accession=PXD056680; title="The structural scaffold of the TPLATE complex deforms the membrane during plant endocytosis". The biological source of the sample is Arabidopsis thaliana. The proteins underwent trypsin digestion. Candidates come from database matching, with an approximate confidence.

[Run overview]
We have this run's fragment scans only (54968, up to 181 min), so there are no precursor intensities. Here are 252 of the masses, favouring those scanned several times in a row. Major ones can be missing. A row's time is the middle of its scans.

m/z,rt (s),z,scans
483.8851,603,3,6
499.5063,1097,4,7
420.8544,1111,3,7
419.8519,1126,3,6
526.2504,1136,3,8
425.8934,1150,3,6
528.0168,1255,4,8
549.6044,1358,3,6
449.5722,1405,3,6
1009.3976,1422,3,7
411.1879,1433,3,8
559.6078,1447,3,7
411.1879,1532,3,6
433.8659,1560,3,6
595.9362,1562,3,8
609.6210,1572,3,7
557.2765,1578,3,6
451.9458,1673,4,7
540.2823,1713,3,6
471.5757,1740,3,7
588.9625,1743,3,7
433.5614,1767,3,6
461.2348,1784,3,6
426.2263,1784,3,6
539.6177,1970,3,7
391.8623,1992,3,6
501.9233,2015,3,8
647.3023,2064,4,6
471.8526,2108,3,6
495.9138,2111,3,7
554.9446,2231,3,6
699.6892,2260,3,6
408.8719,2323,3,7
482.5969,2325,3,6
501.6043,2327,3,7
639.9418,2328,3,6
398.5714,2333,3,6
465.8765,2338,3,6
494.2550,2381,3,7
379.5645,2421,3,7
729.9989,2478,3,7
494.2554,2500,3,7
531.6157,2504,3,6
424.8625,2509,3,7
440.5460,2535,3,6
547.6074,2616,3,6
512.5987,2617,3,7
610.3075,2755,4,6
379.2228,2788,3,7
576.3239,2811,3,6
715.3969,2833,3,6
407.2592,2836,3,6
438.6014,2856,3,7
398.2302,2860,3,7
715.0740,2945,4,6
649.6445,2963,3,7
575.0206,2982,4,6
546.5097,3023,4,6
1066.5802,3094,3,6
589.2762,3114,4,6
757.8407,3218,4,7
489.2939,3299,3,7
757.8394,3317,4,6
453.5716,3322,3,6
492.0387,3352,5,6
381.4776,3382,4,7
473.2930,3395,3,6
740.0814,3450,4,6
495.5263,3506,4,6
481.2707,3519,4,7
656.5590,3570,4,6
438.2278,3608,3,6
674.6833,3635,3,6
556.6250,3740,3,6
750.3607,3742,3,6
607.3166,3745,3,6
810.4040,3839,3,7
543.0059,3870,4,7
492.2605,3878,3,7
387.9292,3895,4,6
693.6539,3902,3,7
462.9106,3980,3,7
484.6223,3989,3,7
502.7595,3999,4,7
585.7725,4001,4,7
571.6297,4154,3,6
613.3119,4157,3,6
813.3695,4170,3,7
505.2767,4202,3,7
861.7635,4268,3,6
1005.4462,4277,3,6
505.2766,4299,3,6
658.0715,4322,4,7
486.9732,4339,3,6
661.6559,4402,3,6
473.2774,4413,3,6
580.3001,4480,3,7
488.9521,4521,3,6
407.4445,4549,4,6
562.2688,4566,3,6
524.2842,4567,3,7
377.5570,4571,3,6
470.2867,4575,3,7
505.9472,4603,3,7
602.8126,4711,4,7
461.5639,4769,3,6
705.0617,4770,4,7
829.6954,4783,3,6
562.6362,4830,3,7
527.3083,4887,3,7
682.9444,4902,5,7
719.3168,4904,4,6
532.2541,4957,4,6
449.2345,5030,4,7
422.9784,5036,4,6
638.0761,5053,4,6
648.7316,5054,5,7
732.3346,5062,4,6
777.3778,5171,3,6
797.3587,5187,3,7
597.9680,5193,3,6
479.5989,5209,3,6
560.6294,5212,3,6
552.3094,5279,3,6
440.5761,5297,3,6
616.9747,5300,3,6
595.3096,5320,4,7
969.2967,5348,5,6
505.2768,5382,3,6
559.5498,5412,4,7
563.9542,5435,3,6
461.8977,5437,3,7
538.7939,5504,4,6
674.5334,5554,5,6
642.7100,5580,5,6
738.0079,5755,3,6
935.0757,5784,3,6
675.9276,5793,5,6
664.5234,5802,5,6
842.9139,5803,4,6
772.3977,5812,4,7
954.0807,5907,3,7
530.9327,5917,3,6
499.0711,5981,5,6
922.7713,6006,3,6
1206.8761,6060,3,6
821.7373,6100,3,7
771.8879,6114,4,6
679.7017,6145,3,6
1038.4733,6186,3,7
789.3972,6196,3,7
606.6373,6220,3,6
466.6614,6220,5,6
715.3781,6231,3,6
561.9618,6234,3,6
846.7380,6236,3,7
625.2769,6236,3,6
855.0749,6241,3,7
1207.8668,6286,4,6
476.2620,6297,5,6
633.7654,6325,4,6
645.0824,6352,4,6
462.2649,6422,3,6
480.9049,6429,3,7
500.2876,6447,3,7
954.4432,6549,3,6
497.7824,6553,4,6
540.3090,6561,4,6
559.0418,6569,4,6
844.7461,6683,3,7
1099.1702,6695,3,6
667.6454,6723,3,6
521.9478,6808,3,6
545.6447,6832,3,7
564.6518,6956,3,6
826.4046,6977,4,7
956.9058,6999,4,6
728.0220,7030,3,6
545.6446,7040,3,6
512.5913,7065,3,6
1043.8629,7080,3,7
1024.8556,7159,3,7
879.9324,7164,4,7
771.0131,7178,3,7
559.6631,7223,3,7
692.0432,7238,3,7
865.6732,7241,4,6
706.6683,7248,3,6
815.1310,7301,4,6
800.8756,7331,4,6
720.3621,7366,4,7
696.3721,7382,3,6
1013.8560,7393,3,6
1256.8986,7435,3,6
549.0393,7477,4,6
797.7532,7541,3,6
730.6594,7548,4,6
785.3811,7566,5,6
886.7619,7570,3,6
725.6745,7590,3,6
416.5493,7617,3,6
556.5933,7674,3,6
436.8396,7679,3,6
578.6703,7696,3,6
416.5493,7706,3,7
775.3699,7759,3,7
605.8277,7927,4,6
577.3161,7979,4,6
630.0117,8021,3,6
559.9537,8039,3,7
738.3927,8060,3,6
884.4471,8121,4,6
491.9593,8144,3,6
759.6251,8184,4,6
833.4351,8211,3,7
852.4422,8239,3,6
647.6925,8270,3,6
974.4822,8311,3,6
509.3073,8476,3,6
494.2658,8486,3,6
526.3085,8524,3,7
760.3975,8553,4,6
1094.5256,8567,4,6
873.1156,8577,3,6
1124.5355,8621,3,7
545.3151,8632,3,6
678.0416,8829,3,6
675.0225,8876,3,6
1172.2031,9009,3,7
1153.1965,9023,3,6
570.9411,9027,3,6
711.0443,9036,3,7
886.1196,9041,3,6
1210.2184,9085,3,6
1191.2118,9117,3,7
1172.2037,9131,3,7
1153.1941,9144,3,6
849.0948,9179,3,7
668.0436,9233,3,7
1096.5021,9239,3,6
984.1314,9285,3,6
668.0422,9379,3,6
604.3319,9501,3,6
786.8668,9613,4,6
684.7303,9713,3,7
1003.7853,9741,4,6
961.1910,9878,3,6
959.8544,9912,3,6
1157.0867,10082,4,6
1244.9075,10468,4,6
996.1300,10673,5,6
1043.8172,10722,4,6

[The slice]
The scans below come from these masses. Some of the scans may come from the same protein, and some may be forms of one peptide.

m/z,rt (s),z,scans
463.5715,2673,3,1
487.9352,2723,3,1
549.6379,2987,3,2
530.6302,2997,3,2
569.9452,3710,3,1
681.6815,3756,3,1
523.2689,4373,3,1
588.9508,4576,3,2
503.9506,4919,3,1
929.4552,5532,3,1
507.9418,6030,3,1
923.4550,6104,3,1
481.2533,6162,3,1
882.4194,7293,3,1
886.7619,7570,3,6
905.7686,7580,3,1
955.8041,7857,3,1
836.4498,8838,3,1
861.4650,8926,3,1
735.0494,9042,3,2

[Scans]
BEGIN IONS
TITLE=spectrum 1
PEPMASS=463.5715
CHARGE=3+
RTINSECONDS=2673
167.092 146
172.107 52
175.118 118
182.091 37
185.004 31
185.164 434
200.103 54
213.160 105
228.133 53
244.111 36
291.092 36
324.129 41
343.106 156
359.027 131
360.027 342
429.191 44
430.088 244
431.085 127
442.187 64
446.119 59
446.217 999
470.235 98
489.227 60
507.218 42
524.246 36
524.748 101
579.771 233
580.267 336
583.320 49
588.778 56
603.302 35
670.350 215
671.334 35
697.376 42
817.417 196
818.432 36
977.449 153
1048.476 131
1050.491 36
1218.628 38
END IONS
First choice: LVQAC[Carbamidomethyl]FSLH[Carbamidomethyl]EK
Reliability: uncertain
Alternatives: LVQAC[Carbamidomethyl]FSLHE[Carbamidomethyl]K (outside chance)
Too few site-determining ions to place the modification firmly.
Source protein: Uncharacterized protein (AXX17_At4g41230, A0A178UUC0), if the peptide is right
Peaks accounted for (first sequence): 470.235 y(3); 583.320 y(4); 670.350 y(5); 817.417 y(6); 977.449 y(7); 489.227 y(7)^2+; 1048.476 y(8); 524.748 y(8)^2+; 588.778 y(9)^2+; 213.160 b(2); 579.771 y(9)-18^2+; 580.267 y(9)-17^2+; 185.164 a(2); 172.107 QA-28 internal; 200.103 QA internal; 228.133 VQ internal; 324.129 H[Carbamidomethyl]E internal; 524.246 SLH[Carbamidomethyl]E internal

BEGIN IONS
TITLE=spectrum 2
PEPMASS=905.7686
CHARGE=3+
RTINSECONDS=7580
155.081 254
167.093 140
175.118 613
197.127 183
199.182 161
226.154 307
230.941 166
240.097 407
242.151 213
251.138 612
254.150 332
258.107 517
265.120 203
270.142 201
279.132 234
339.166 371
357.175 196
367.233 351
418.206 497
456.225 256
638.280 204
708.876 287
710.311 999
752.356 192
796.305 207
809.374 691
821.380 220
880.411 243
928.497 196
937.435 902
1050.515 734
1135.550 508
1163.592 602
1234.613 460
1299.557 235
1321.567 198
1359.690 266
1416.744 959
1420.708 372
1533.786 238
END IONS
First choice: EQVFSTYSDNQPGVLIQVYEGE[Carbamidomethyl]R
Reliability: uncertain
Source protein: Heat shock 70 kDa protein 1 (HSP70-1, P22953) (or a close relative), if the peptide is right
Peaks accounted for: 175.118 y(1); 418.206 y(3); 710.311 y(5); 809.374 y(6); 937.435 y(7); 1050.515 y(8); 1163.592 y(9); 1416.744 y(12); 708.876 y(12)^2+; 258.107 b(2); 357.175 b(3); 1299.557 b(11); 265.120 y(4)-18^2+; 240.097 b(2)-18; 339.166 b(3)-18; 155.081 PG internal; 242.151 IQ internal; 254.150 PGV internal; 367.233 PGVL internal

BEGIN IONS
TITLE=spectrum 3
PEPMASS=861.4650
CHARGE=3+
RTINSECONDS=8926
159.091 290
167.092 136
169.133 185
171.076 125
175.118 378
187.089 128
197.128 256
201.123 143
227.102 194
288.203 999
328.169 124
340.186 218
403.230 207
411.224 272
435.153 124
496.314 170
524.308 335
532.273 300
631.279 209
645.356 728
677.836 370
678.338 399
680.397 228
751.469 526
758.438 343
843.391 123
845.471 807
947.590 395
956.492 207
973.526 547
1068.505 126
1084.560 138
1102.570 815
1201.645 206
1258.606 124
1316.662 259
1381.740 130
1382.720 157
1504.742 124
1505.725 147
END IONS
First choice: VKPELALPVMSTDVEQSILEDLR
Reliability: secure
Source protein: Transcription initiation factor TFIID subunit 5 (TAF5, Q6S7B0)
Peaks accounted for: 175.118 y(1); 288.203 y(2); 403.230 y(3); 532.273 y(4); 645.356 y(5); 758.438 y(6); 845.471 y(7); 973.526 y(8); 1102.570 y(9); 1201.645 y(10); 1316.662 y(11); 1504.742 y(13); 751.469 b(7); 947.590 b(9); 1381.740 b(13); 1084.560 y(9)-18; 169.133 PV-28 internal; 197.128 PV internal; 201.123 SI internal; 227.102 PE internal; 328.169 PVM internal; 340.186 PEL internal; 411.224 PELA internal; 435.153 MSTD internal; 524.308 PELAL internal; 631.279 PVMSTD internal

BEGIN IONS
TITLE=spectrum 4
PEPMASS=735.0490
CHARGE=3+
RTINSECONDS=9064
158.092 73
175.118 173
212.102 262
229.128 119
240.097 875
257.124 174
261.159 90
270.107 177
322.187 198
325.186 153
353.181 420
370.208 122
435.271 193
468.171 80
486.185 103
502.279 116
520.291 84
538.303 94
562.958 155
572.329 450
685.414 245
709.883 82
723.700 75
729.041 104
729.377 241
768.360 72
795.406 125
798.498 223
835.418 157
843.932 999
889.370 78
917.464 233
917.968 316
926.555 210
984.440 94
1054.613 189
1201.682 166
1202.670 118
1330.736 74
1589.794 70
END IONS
First choice: [Carbamidomethyl]-QALFPGDSEFQQLLHIFR
Reliability: favoured
Source protein: Cyclin-dependent kinase B1-1 (CDKB1-1, P25859) (or a close relative), if the peptide is right
Peaks accounted for: 175.118 y(1); 322.187 y(2); 435.271 y(3); 572.329 y(4); 685.414 y(5); 798.498 y(6); 926.555 y(7); 1054.613 y(8); 1201.682 y(9); 1330.736 y(10); 1589.794 y(13); 795.406 y(13)^2+; 843.932 y(14)^2+; 917.464 y(15)^2+; 257.124 b(2); 370.208 b(3); 835.418 y(14)-17^2+; 240.097 b(2)-17; 353.181 b(3)-17; 768.360 b(7)-18; 984.440 b(9)-18; 158.092 a(1); 229.128 a(2); 729.041 p-18^3+; 729.377 p-17^3+; 261.159 LF internal; 270.107 PGD internal; 486.185 PGDSE internal; 917.968 y(15)^2+ 13C

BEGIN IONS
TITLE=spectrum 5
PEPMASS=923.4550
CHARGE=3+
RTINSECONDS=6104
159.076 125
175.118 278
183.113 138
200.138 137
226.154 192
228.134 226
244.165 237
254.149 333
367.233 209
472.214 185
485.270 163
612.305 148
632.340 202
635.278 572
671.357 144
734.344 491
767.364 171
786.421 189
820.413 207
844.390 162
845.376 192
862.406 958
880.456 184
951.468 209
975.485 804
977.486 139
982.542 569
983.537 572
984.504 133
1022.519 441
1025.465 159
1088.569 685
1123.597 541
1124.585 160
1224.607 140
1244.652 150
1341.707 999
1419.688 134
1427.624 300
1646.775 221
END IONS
First choice: KEQVFSTYSDNQPGVLIQVYE[Dehydrated]GER
Reliability: uncertain
Alternatives: KEQVFSTYSDNQPGVLIQVYEGE[Dehydrated]R (uncertain)
Too few site-determining ions to place the modification firmly.
Source protein: Heat shock 70 kDa protein 1 (HSP70-1, P22953) (or a close relative)
Peaks accounted for (first sequence): 175.118 y(1); 472.214 y(4); 635.278 y(5); 734.344 y(6); 862.406 y(7); 975.485 y(8); 1088.569 y(9); 1244.652 y(11); 1341.707 y(12); 671.357 y(12)^2+; 485.270 b(4); 632.340 b(5); 820.413 b(7); 1427.624 b(12); 844.390 y(7)-18; 845.376 y(7)-17; 200.138 QV-28 internal; 228.134 QV internal; 254.149 PGV internal; 367.233 PGVL internal

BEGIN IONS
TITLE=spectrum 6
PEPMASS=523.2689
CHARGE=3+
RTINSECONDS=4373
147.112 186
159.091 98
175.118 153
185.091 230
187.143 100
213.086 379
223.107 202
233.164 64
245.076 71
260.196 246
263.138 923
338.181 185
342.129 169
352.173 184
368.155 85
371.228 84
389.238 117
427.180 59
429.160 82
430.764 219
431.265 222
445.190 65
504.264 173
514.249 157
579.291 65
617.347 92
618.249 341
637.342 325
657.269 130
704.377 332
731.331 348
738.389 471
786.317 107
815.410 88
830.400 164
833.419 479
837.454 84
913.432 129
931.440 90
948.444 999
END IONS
First choice: SYTHEIVTLWYR
Reliability: secure
Source protein: Cyclin-dependent kinase B1-1 (CDKB1-1, P25859)
Peaks accounted for: 175.118 y(1); 338.181 y(2); 637.342 y(4); 738.389 y(5); 837.454 y(6); 618.249 b(5); 731.331 b(6); 830.400 b(7); 931.440 b(8); 913.432 b(8)-18; 223.107 a(2); 368.155 THE internal; 159.091 immonium W

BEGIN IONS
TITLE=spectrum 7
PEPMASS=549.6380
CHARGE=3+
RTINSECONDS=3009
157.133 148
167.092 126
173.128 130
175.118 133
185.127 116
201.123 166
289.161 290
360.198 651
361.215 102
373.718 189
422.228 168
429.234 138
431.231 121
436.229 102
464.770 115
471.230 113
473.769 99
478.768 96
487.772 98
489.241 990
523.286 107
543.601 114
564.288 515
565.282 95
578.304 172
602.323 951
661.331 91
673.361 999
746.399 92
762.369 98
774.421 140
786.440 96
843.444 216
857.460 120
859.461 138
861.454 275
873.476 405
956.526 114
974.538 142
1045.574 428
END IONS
First choice: AVAH[Carbamidomethyl]QPISIAIEAGGR
Reliability: uncertain
Alternatives: [Carbamidomethyl]-AVAHQPISIAIEAGGR (outside chance)
Too few site-determining ions to place the modification firmly.
Source protein: Cysteine proteinase RD21A (RD21A, P43297), if the peptide is right
Peaks accounted for (first sequence): 175.118 y(1); 289.161 y(3); 360.198 y(4); 489.241 y(5); 602.323 y(6); 673.361 y(7); 786.440 y(8); 873.476 y(9); 436.229 b(4); 564.288 b(5); 774.421 b(7); 861.454 b(8); 431.231 b(8)^2+; 974.538 b(9); 487.772 b(9)^2+; 1045.574 b(10); 523.286 b(10)^2+; 471.230 y(5)-18; 843.444 b(8)-18; 422.228 b(8)-18^2+; 956.526 b(9)-18; 478.768 b(9)-18^2+; 157.133 IA-28 internal; 173.128 IS-28 internal; 185.127 IA internal; 201.123 IS internal

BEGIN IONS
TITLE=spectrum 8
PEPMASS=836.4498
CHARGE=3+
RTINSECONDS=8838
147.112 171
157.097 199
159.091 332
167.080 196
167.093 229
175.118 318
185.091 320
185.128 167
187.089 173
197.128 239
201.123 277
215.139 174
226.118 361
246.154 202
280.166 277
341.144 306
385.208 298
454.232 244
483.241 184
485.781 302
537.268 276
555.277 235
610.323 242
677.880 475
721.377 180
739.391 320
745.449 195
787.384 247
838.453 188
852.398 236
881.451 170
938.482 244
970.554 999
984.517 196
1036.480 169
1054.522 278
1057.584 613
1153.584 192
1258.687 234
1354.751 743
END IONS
First choice: WEPQDLTLAVPSLSPQGVDLLTK
Reliability: probable
Source protein: Cyclin-dependent kinase B1-1 (CDKB1-1, P25859)
Peaks accounted for: 147.112 y(1); 745.449 y(7); 970.554 y(9); 485.781 y(9)^2+; 1057.584 y(10); 1354.751 y(13); 677.880 y(13)^2+; 1054.522 b(9); 1153.584 b(10); 341.144 PQD internal; 385.208 PSLS internal; 454.232 PQDL internal; 555.277 PQDLT internal; 159.091 immonium W

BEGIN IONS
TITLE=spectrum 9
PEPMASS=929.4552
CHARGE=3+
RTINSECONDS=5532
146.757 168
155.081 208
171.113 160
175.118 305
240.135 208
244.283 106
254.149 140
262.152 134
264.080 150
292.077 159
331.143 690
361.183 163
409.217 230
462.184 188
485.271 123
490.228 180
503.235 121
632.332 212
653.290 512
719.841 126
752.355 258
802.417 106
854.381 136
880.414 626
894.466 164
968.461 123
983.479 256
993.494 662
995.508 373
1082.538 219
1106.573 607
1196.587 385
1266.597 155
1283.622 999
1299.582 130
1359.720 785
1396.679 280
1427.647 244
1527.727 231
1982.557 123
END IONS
First choice: KEQVFSTYSDNQPGVLIQVYEGER
Reliability: probable
Source protein: Heat shock 70 kDa protein 1 (HSP70-1, P22953) (or a close relative)
Peaks accounted for: 175.118 y(1); 361.183 y(3); 490.228 y(4); 653.290 y(5); 752.355 y(6); 880.414 y(7); 993.494 y(8); 1106.573 y(9); 1359.720 y(12); 485.271 b(4); 632.332 b(5); 983.479 b(8); 1299.582 b(11); 1427.647 b(12); 240.135 b(2)-18; 802.417 b(7)-18; 155.081 PG internal; 254.149 PGV internal

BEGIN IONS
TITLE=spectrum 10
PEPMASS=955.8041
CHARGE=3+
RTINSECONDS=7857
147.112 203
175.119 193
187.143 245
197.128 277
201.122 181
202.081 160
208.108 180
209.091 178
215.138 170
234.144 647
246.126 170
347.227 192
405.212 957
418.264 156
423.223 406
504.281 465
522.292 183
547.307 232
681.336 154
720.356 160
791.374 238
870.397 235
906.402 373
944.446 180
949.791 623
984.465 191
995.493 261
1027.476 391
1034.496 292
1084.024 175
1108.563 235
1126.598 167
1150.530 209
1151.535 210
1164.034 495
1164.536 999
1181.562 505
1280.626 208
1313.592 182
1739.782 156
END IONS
First choice: QPLTVC[Carbamidomethyl]LSNLSNEEVFKDEDEALSK
Reliability: secure
Source protein: Protein PHYTOCHROME-DEPENDENT LATE-FLOWERING (PHL, F4IDB2)
Peaks accounted for: 147.112 y(1); 234.144 y(2); 347.227 y(3); 418.264 y(4); 547.307 y(5); 791.374 y(7); 906.402 y(8); 1034.496 y(9); 1181.562 y(10); 1280.626 y(11); 1739.782 y(15); 870.397 y(15)^2+; 1027.476 y(18)^2+; 1084.024 y(19)^2+; 1164.034 y(20)^2+; 201.122 y(4)-17^2+; 1164.536 y(10)-17; 208.108 b(2)-18; 209.091 b(2)-17; 423.223 b(4)-17; 522.292 b(5)-17; 681.336 b(6)-18; 995.493 b(9)-18; 1151.535 b(20)-17^2+; 949.791 p-18^3+; 187.143 LT-28 internal; 197.128 LT-18 internal; 202.081 SN internal; 215.138 LT internal; 504.281 EVFK internal

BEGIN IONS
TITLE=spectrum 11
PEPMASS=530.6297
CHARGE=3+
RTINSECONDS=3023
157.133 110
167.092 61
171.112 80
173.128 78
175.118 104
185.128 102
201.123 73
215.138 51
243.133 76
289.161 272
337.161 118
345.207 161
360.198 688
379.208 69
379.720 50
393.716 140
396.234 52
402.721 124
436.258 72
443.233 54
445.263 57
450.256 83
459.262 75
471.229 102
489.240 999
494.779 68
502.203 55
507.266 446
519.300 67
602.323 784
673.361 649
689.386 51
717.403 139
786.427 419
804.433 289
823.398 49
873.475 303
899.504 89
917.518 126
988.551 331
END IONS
First choice: AVAHQPISIAIEAGGR
Reliability: secure
Source protein: Cysteine proteinase RD21A (RD21A, P43297)
Peaks accounted for: 175.118 y(1); 289.161 y(3); 360.198 y(4); 489.240 y(5); 602.323 y(6); 673.361 y(7); 873.475 y(9); 171.112 b(2); 379.208 b(4); 507.266 b(5); 717.403 b(7); 804.433 b(8); 402.721 b(8)^2+; 917.518 b(9); 459.262 b(9)^2+; 988.551 b(10); 494.779 b(10)^2+; 471.229 y(5)-18; 786.427 b(8)-18; 393.716 b(8)-18^2+; 899.504 b(9)-18; 450.256 b(9)-18^2+; 157.133 IA-28 internal; 173.128 IS-28 internal; 185.128 IA internal; 201.123 IS internal; 215.138 IE-28 internal; 243.133 IE internal; 337.161 AHQ internal

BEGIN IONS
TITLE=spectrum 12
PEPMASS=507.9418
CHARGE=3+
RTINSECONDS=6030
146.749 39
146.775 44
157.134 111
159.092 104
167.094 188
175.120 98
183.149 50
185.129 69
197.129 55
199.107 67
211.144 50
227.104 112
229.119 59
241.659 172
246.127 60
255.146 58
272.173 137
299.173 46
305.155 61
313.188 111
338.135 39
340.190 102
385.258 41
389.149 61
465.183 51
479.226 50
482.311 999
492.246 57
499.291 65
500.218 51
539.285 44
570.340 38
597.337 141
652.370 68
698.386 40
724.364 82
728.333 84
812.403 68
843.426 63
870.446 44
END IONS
First choice: ALQPELC[Carbamidomethyl]LDPLPR
Reliability: secure
Source protein: Protein PHYTOCHROME-DEPENDENT LATE-FLOWERING (PHL, F4IDB2)
Peaks accounted for: 175.120 y(1); 272.173 y(2); 385.258 y(3); 482.311 y(4); 241.659 y(4)^2+; 597.337 y(5); 299.173 y(5)^2+; 870.446 y(7); 185.129 b(2); 313.188 b(3); 539.285 b(5); 652.370 b(6); 812.403 b(7); 255.146 y(2)-17; 157.134 a(2); 183.149 PL-28 internal; 199.107 PE-28 internal; 211.144 PL internal; 227.104 PE internal; 229.119 LD internal; 340.190 PEL internal; 389.149 C[Carbamidomethyl]LD internal; 500.218 PELC[Carbamidomethyl] internal; 728.333 PELC[Carbamidomethyl]LD internal

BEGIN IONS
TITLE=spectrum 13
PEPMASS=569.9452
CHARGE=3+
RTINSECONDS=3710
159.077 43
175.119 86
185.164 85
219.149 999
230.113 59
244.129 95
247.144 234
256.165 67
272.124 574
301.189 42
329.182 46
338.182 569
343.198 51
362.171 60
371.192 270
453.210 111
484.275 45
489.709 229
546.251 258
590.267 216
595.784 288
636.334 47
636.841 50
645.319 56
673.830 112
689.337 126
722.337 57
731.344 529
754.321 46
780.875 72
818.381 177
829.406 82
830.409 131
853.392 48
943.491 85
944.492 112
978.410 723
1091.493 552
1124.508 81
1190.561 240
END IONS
First choice: FVDGVVIC[Carbamidomethyl]EVHDYR
Reliability: secure
Source protein: Protein PHYTOCHROME-DEPENDENT LATE-FLOWERING (PHL, F4IDB2)
Peaks accounted for: 175.119 y(1); 338.182 y(2); 453.210 y(3); 590.267 y(4); 689.337 y(5); 818.381 y(6); 978.410 y(7); 489.709 y(7)^2+; 1091.493 y(8); 546.251 y(8)^2+; 1190.561 y(9); 595.784 y(9)^2+; 645.319 y(10)^2+; 673.830 y(11)^2+; 731.344 y(12)^2+; 780.875 y(13)^2+; 247.144 b(2); 362.171 b(3); 722.337 y(12)-18^2+; 219.149 a(2); 256.165 GVV internal; 272.124 VDG internal; 371.192 VDGV internal

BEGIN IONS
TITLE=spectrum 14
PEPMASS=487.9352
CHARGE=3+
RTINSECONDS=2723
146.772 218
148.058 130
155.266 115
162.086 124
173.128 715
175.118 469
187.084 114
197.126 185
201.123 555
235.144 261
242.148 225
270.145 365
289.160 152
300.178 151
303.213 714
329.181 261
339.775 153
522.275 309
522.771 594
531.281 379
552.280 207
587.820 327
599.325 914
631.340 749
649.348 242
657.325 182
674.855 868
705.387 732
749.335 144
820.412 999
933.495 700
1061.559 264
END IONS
First choice: LSSLQIDSSIDKR
Reliability: secure
Source protein: Nuclear pore complex protein NUP160 (NUP160, Q9C811)
Peaks accounted for: 175.118 y(1); 303.213 y(2); 705.387 y(6); 820.412 y(7); 933.495 y(8); 1061.559 y(9); 531.281 y(9)^2+; 587.820 y(10)^2+; 631.340 y(11)^2+; 674.855 y(12)^2+; 201.123 b(2); 522.275 y(9)-18^2+; 522.771 y(9)-17^2+; 270.145 b(3)-18; 173.128 a(2); 242.148 LQ internal; 329.181 SLQ internal

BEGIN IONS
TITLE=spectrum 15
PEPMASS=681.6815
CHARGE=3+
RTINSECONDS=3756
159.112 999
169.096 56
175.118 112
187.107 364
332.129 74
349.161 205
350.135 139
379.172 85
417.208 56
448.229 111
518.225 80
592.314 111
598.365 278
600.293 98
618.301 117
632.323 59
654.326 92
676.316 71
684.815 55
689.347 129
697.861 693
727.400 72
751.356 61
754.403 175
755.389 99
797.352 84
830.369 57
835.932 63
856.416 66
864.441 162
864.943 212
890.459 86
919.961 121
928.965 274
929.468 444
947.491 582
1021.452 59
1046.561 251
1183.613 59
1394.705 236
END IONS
First choice: SVEGYIPNHVGYEPVVQR
Reliability: secure
Source protein: Zinc finger CCCH domain-containing protein 17 (At2g02160, Q9ZUM0)
Peaks accounted for: 175.118 y(1); 598.365 y(5); 727.400 y(6); 890.459 y(7); 947.491 y(8); 1046.561 y(9); 1183.613 y(10); 592.314 y(10)^2+; 1394.705 y(12); 697.861 y(12)^2+; 754.403 y(13)^2+; 835.932 y(14)^2+; 864.441 y(15)^2+; 928.965 y(16)^2+; 187.107 b(2); 689.347 y(12)-17^2+; 919.961 y(16)-18^2+; 169.096 b(2)-18; 518.225 b(5)-18; 159.112 a(2); 349.161 PNH internal; 350.135 EGY internal; 448.229 PNHV internal; 864.943 y(15)^2+ 13C; 929.468 y(16)^2+ 13C

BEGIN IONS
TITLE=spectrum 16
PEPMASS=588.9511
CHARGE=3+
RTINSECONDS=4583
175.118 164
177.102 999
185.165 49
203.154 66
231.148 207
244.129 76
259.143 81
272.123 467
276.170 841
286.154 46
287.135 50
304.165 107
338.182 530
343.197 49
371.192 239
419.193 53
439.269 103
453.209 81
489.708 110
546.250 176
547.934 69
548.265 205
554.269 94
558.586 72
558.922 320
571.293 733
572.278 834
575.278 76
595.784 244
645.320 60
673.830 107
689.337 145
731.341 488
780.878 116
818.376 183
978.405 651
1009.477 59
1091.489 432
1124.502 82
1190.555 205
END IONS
Against scan 13, this peptide measures about 57.02 Da heavier. The peaks in common include that scan's y(8), y(8)^2+, y(9), y(9)^2+, y(10)^2+, y(11)^2+, y(12)^2+ and y(13)^2+. Moved by the same mass: scan 13's b(2) to 304.165, b(3) to 419.193.
First choice: [Carbamidomethyl]-FVDGVVIC[Carbamidomethyl]EVHDYR
Reliability: probable
Source protein: Protein PHYTOCHROME-DEPENDENT LATE-FLOWERING (PHL, F4IDB2)
Peaks accounted for: 175.118 y(1); 338.182 y(2); 453.209 y(3); 689.337 y(5); 818.376 y(6); 978.405 y(7); 489.708 y(7)^2+; 1091.489 y(8); 546.250 y(8)^2+; 1190.555 y(9); 595.784 y(9)^2+; 645.320 y(10)^2+; 673.830 y(11)^2+; 731.341 y(12)^2+; 780.878 y(13)^2+; 304.165 b(2); 419.193 b(3); 575.278 b(5); 286.154 b(2)-18; 177.102 a(1); 276.170 a(2); 272.123 VDG internal; 371.192 VDGV internal

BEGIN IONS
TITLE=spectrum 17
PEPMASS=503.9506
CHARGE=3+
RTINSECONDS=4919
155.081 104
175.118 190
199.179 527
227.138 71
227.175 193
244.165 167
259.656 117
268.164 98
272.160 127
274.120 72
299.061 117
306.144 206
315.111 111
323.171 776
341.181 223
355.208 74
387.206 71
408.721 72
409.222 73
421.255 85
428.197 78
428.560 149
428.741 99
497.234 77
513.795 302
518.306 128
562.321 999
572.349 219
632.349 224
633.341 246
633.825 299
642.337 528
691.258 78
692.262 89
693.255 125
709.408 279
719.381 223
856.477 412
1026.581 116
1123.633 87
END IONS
First choice: LLC[Carbamidomethyl]PGIFHNVALR
Reliability: secure
Source protein: Nuclear pore complex protein NUP160 (NUP160, Q9C811)
Peaks accounted for: 175.118 y(1); 572.349 y(5); 709.408 y(6); 355.208 y(6)^2+; 856.477 y(7); 428.741 y(7)^2+; 1026.581 y(9); 513.795 y(9)^2+; 1123.633 y(10); 562.321 y(10)^2+; 642.337 y(11)^2+; 428.560 y(11)^3+; 227.175 b(2); 387.206 b(3); 633.825 y(11)-17^2+; 199.179 a(2); 155.081 PG internal; 268.164 PGI internal; 274.120 LC[Carbamidomethyl] internal; 315.111 C[Carbamidomethyl]PG internal; 428.197 LC[Carbamidomethyl]PG internal

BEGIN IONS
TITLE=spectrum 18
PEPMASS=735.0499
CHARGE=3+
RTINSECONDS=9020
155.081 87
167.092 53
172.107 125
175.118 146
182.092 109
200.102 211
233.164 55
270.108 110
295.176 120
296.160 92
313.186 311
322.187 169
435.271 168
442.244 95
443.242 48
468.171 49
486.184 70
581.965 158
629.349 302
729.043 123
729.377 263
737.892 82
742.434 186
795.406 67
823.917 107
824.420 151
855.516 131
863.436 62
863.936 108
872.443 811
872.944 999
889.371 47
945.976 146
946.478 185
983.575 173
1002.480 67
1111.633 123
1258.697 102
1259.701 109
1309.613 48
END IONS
First choice: QALFPGDSEFQQLLH[Carbamidomethyl]IFR
Reliability: probable
Source protein: Cyclin-dependent kinase B1-1 (CDKB1-1, P25859) (or a close relative)
Peaks accounted for: 175.118 y(1); 322.187 y(2); 435.271 y(3); 629.349 y(4); 742.434 y(5); 855.516 y(6); 983.575 y(7); 1111.633 y(8); 1258.697 y(9); 737.892 y(11)^2+; 795.406 y(12)^2+; 823.917 y(13)^2+; 872.443 y(14)^2+; 945.976 y(15)^2+; 200.102 b(2); 313.186 b(3); 863.436 y(14)-18^2+; 863.936 y(14)-17^2+; 182.092 b(2)-18; 295.176 b(3)-18; 296.160 b(3)-17; 442.244 b(4)-18; 172.107 a(2); 729.043 p-18^3+; 729.377 p-17^3+; 155.081 PG internal; 270.108 PGD internal; 486.184 PGDSE internal; 824.420 y(13)^2+ 13C; 872.944 y(14)^2+ 13C; 946.478 y(15)^2+ 13C; 1259.701 y(9) 13C

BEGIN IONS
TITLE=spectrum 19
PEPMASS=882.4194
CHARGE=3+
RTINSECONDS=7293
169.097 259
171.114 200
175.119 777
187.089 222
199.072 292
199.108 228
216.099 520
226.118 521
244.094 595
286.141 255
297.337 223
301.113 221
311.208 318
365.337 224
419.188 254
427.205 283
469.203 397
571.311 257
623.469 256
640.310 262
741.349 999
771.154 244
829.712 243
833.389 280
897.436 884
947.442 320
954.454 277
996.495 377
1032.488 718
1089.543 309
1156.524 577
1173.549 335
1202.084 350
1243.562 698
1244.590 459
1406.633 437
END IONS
First choice: [Carbamidomethyl]-GEGPAIGIDLGTTYSC[Carbamidomethyl]VGVWQHDR
Reliability: favoured
Alternatives: GE[Carbamidomethyl]GPAIGIDLGTTYSC[Carbamidomethyl]VGVWQHDR (outside chance)
Too few site-determining ions to place the modification firmly.
Source protein: Heat shock 70 kDa protein 1 (HSP70-1, P22953) (or a close relative), if the peptide is right
Peaks accounted for (first sequence): 175.119 y(1); 427.205 y(3); 741.349 y(5); 897.436 y(7); 996.495 y(8); 1156.524 y(9); 1243.562 y(10); 1406.633 y(11); 833.389 y(14)^2+; 947.442 y(16)^2+; 1032.488 y(18)^2+; 244.094 b(2); 301.113 b(3); 469.203 b(5); 216.099 a(2); 169.097 PA internal; 171.114 IG internal; 226.118 GPA internal; 286.141 GID internal

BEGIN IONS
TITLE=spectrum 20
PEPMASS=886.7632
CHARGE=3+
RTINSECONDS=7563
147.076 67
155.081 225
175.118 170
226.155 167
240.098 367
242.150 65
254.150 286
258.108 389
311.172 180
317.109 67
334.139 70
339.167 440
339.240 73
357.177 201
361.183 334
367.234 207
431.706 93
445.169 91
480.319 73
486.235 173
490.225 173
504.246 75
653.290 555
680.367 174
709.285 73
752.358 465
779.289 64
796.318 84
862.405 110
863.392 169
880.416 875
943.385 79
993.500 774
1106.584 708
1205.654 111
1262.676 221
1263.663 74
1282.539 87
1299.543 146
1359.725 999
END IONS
Against scan 9, this peptide measures about 128.08 Da lighter. The peaks in common include that scan's y(3), y(4), y(5), y(6), y(7), y(8), y(9) and y(12). Moved by the same mass: scan 9's b(5) to 504.246 (b(4) here), b(12) to 1299.543 (b(11) here).
First choice: EQVFSTYSDNQPGVLIQVYEGER
Reliability: secure
Source protein: Heat shock 70 kDa protein 1 (HSP70-1, P22953) (or a close relative)
Peaks accounted for: 175.118 y(1); 361.183 y(3); 490.225 y(4); 653.290 y(5); 752.358 y(6); 880.416 y(7); 993.500 y(8); 1106.584 y(9); 1205.654 y(10); 1262.676 y(11); 1359.725 y(12); 680.367 y(12)^2+; 258.108 b(2); 357.177 b(3); 504.246 b(4); 1299.543 b(11); 862.405 y(7)-18; 863.392 y(7)-17; 431.706 y(7)-18^2+; 240.098 b(2)-18; 339.167 b(3)-18; 486.235 b(4)-18; 155.081 PG internal; 242.150 IQ internal; 254.150 PGV internal; 317.109 SDN internal; 367.234 PGVL internal; 445.169 SDNQ internal; 480.319 PGVLI internal

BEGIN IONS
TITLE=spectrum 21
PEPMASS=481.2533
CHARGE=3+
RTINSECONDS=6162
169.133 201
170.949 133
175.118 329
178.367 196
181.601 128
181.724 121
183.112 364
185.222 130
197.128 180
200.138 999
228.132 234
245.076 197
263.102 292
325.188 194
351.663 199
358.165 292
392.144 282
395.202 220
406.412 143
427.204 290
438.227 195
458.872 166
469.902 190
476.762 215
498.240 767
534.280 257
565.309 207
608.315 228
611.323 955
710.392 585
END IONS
First choice: NLFDELVLAHDR
Reliability: secure
Source protein: Pentatricopeptide repeat-containing protein At2g15630, mitochondrial (At2g15630, Q9ZQF1)
Peaks accounted for: 175.118 y(1); 427.204 y(3); 498.240 y(4); 611.323 y(5); 710.392 y(6); 476.762 y(8)^2+; 534.280 y(9)^2+; 228.132 b(2); 200.138 a(2); 245.076 DE internal; 263.102 FD internal; 392.144 FDE internal

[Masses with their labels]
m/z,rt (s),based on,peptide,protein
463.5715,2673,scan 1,LVQAC[Carbamidomethyl]FSLH[Carbamidomethyl]EK (uncertain),"Uncharacterized protein (A0A178UUC0), if the peptide is right"
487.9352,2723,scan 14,LSSLQIDSSIDKR,NUP160
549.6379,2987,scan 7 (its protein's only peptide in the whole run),AVAH[Carbamidomethyl]QPISIAIEAGGR (uncertain),"RD21A, if the peptide is right (rests on one peptide)"
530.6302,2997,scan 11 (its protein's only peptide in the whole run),AVAHQPISIAIEAGGR,RD21A (rests on one peptide)
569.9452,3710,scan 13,FVDGVVIC[Carbamidomethyl]EVHDYR,PHL
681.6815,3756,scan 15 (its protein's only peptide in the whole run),SVEGYIPNHVGYEPVVQR,At2g02160 (rests on one peptide)
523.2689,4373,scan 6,SYTHEIVTLWYR,CDKB1-1
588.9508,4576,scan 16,[Carbamidomethyl]-FVDGVVIC[Carbamidomethyl]EVHDYR,PHL
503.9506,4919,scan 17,LLC[Carbamidomethyl]PGIFHNVALR,NUP160
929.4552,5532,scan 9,KEQVFSTYSDNQPGVLIQVYEGER,HSP70-1 (or a close relative)
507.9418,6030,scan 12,ALQPELC[Carbamidomethyl]LDPLPR,PHL
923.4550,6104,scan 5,KEQVFSTYSDNQPGVLIQVYE[Dehydrated]GER (site uncertain),HSP70-1 (or a close relative)
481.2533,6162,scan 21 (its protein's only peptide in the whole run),NLFDELVLAHDR,At2g15630 (rests on one peptide)
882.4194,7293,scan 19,[Carbamidomethyl]-GEGPAIGIDLGTTYSC[Carbamidomethyl]VGVWQHDR (uncertain),"HSP70-1 (or a close relative), if the peptide is right"
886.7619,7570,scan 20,EQVFSTYSDNQPGVLIQVYEGER,HSP70-1 (or a close relative)
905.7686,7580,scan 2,EQVFSTYSDNQPGVLIQVYEGE[Carbamidomethyl]R (only a guess),"HSP70-1 (or a close relative), if the peptide is right"
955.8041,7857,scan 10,QPLTVC[Carbamidomethyl]LSNLSNEEVFKDEDEALSK,PHL
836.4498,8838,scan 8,WEPQDLTLAVPSLSPQGVDLLTK,CDKB1-1
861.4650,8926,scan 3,VKPELALPVMSTDVEQSILEDLR,TAF5
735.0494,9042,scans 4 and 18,QALFPGDSEFQQLLH[Carbamidomethyl]IFR,CDKB1-1 (or a close relative)

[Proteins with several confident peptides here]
- Scans 5, 9 and 20: 2 peptides of Heat shock 70 kDa protein 1 (HSP70-1, P22953). These scans cover residues 430-453 of its 651 residues. Each could also come from a close relative. Scans 2 and 19 may belong here too.
- Scans 6, 8 and 18: 3 peptides of Cyclin-dependent kinase B1-1 (CDKB1-1, P25859). These scans cover residues 174-185, 216-233 and 258-280 of its 309 residues. 1 of the peptides could also come from a close relative. Scan 4 may belong here too.
- Scans 10, 12, 13 and 16: 3 peptides of Protein PHYTOCHROME-DEPENDENT LATE-FLOWERING (PHL, F4IDB2). These scans cover residues 128-141, 191-203 and 690-714 of its 1325 residues.
- Scans 14 and 17: 2 peptides of Nuclear pore complex protein NUP160 (NUP160, Q9C811). These scans cover residues 424-436 and 770-782 of its 1495 residues.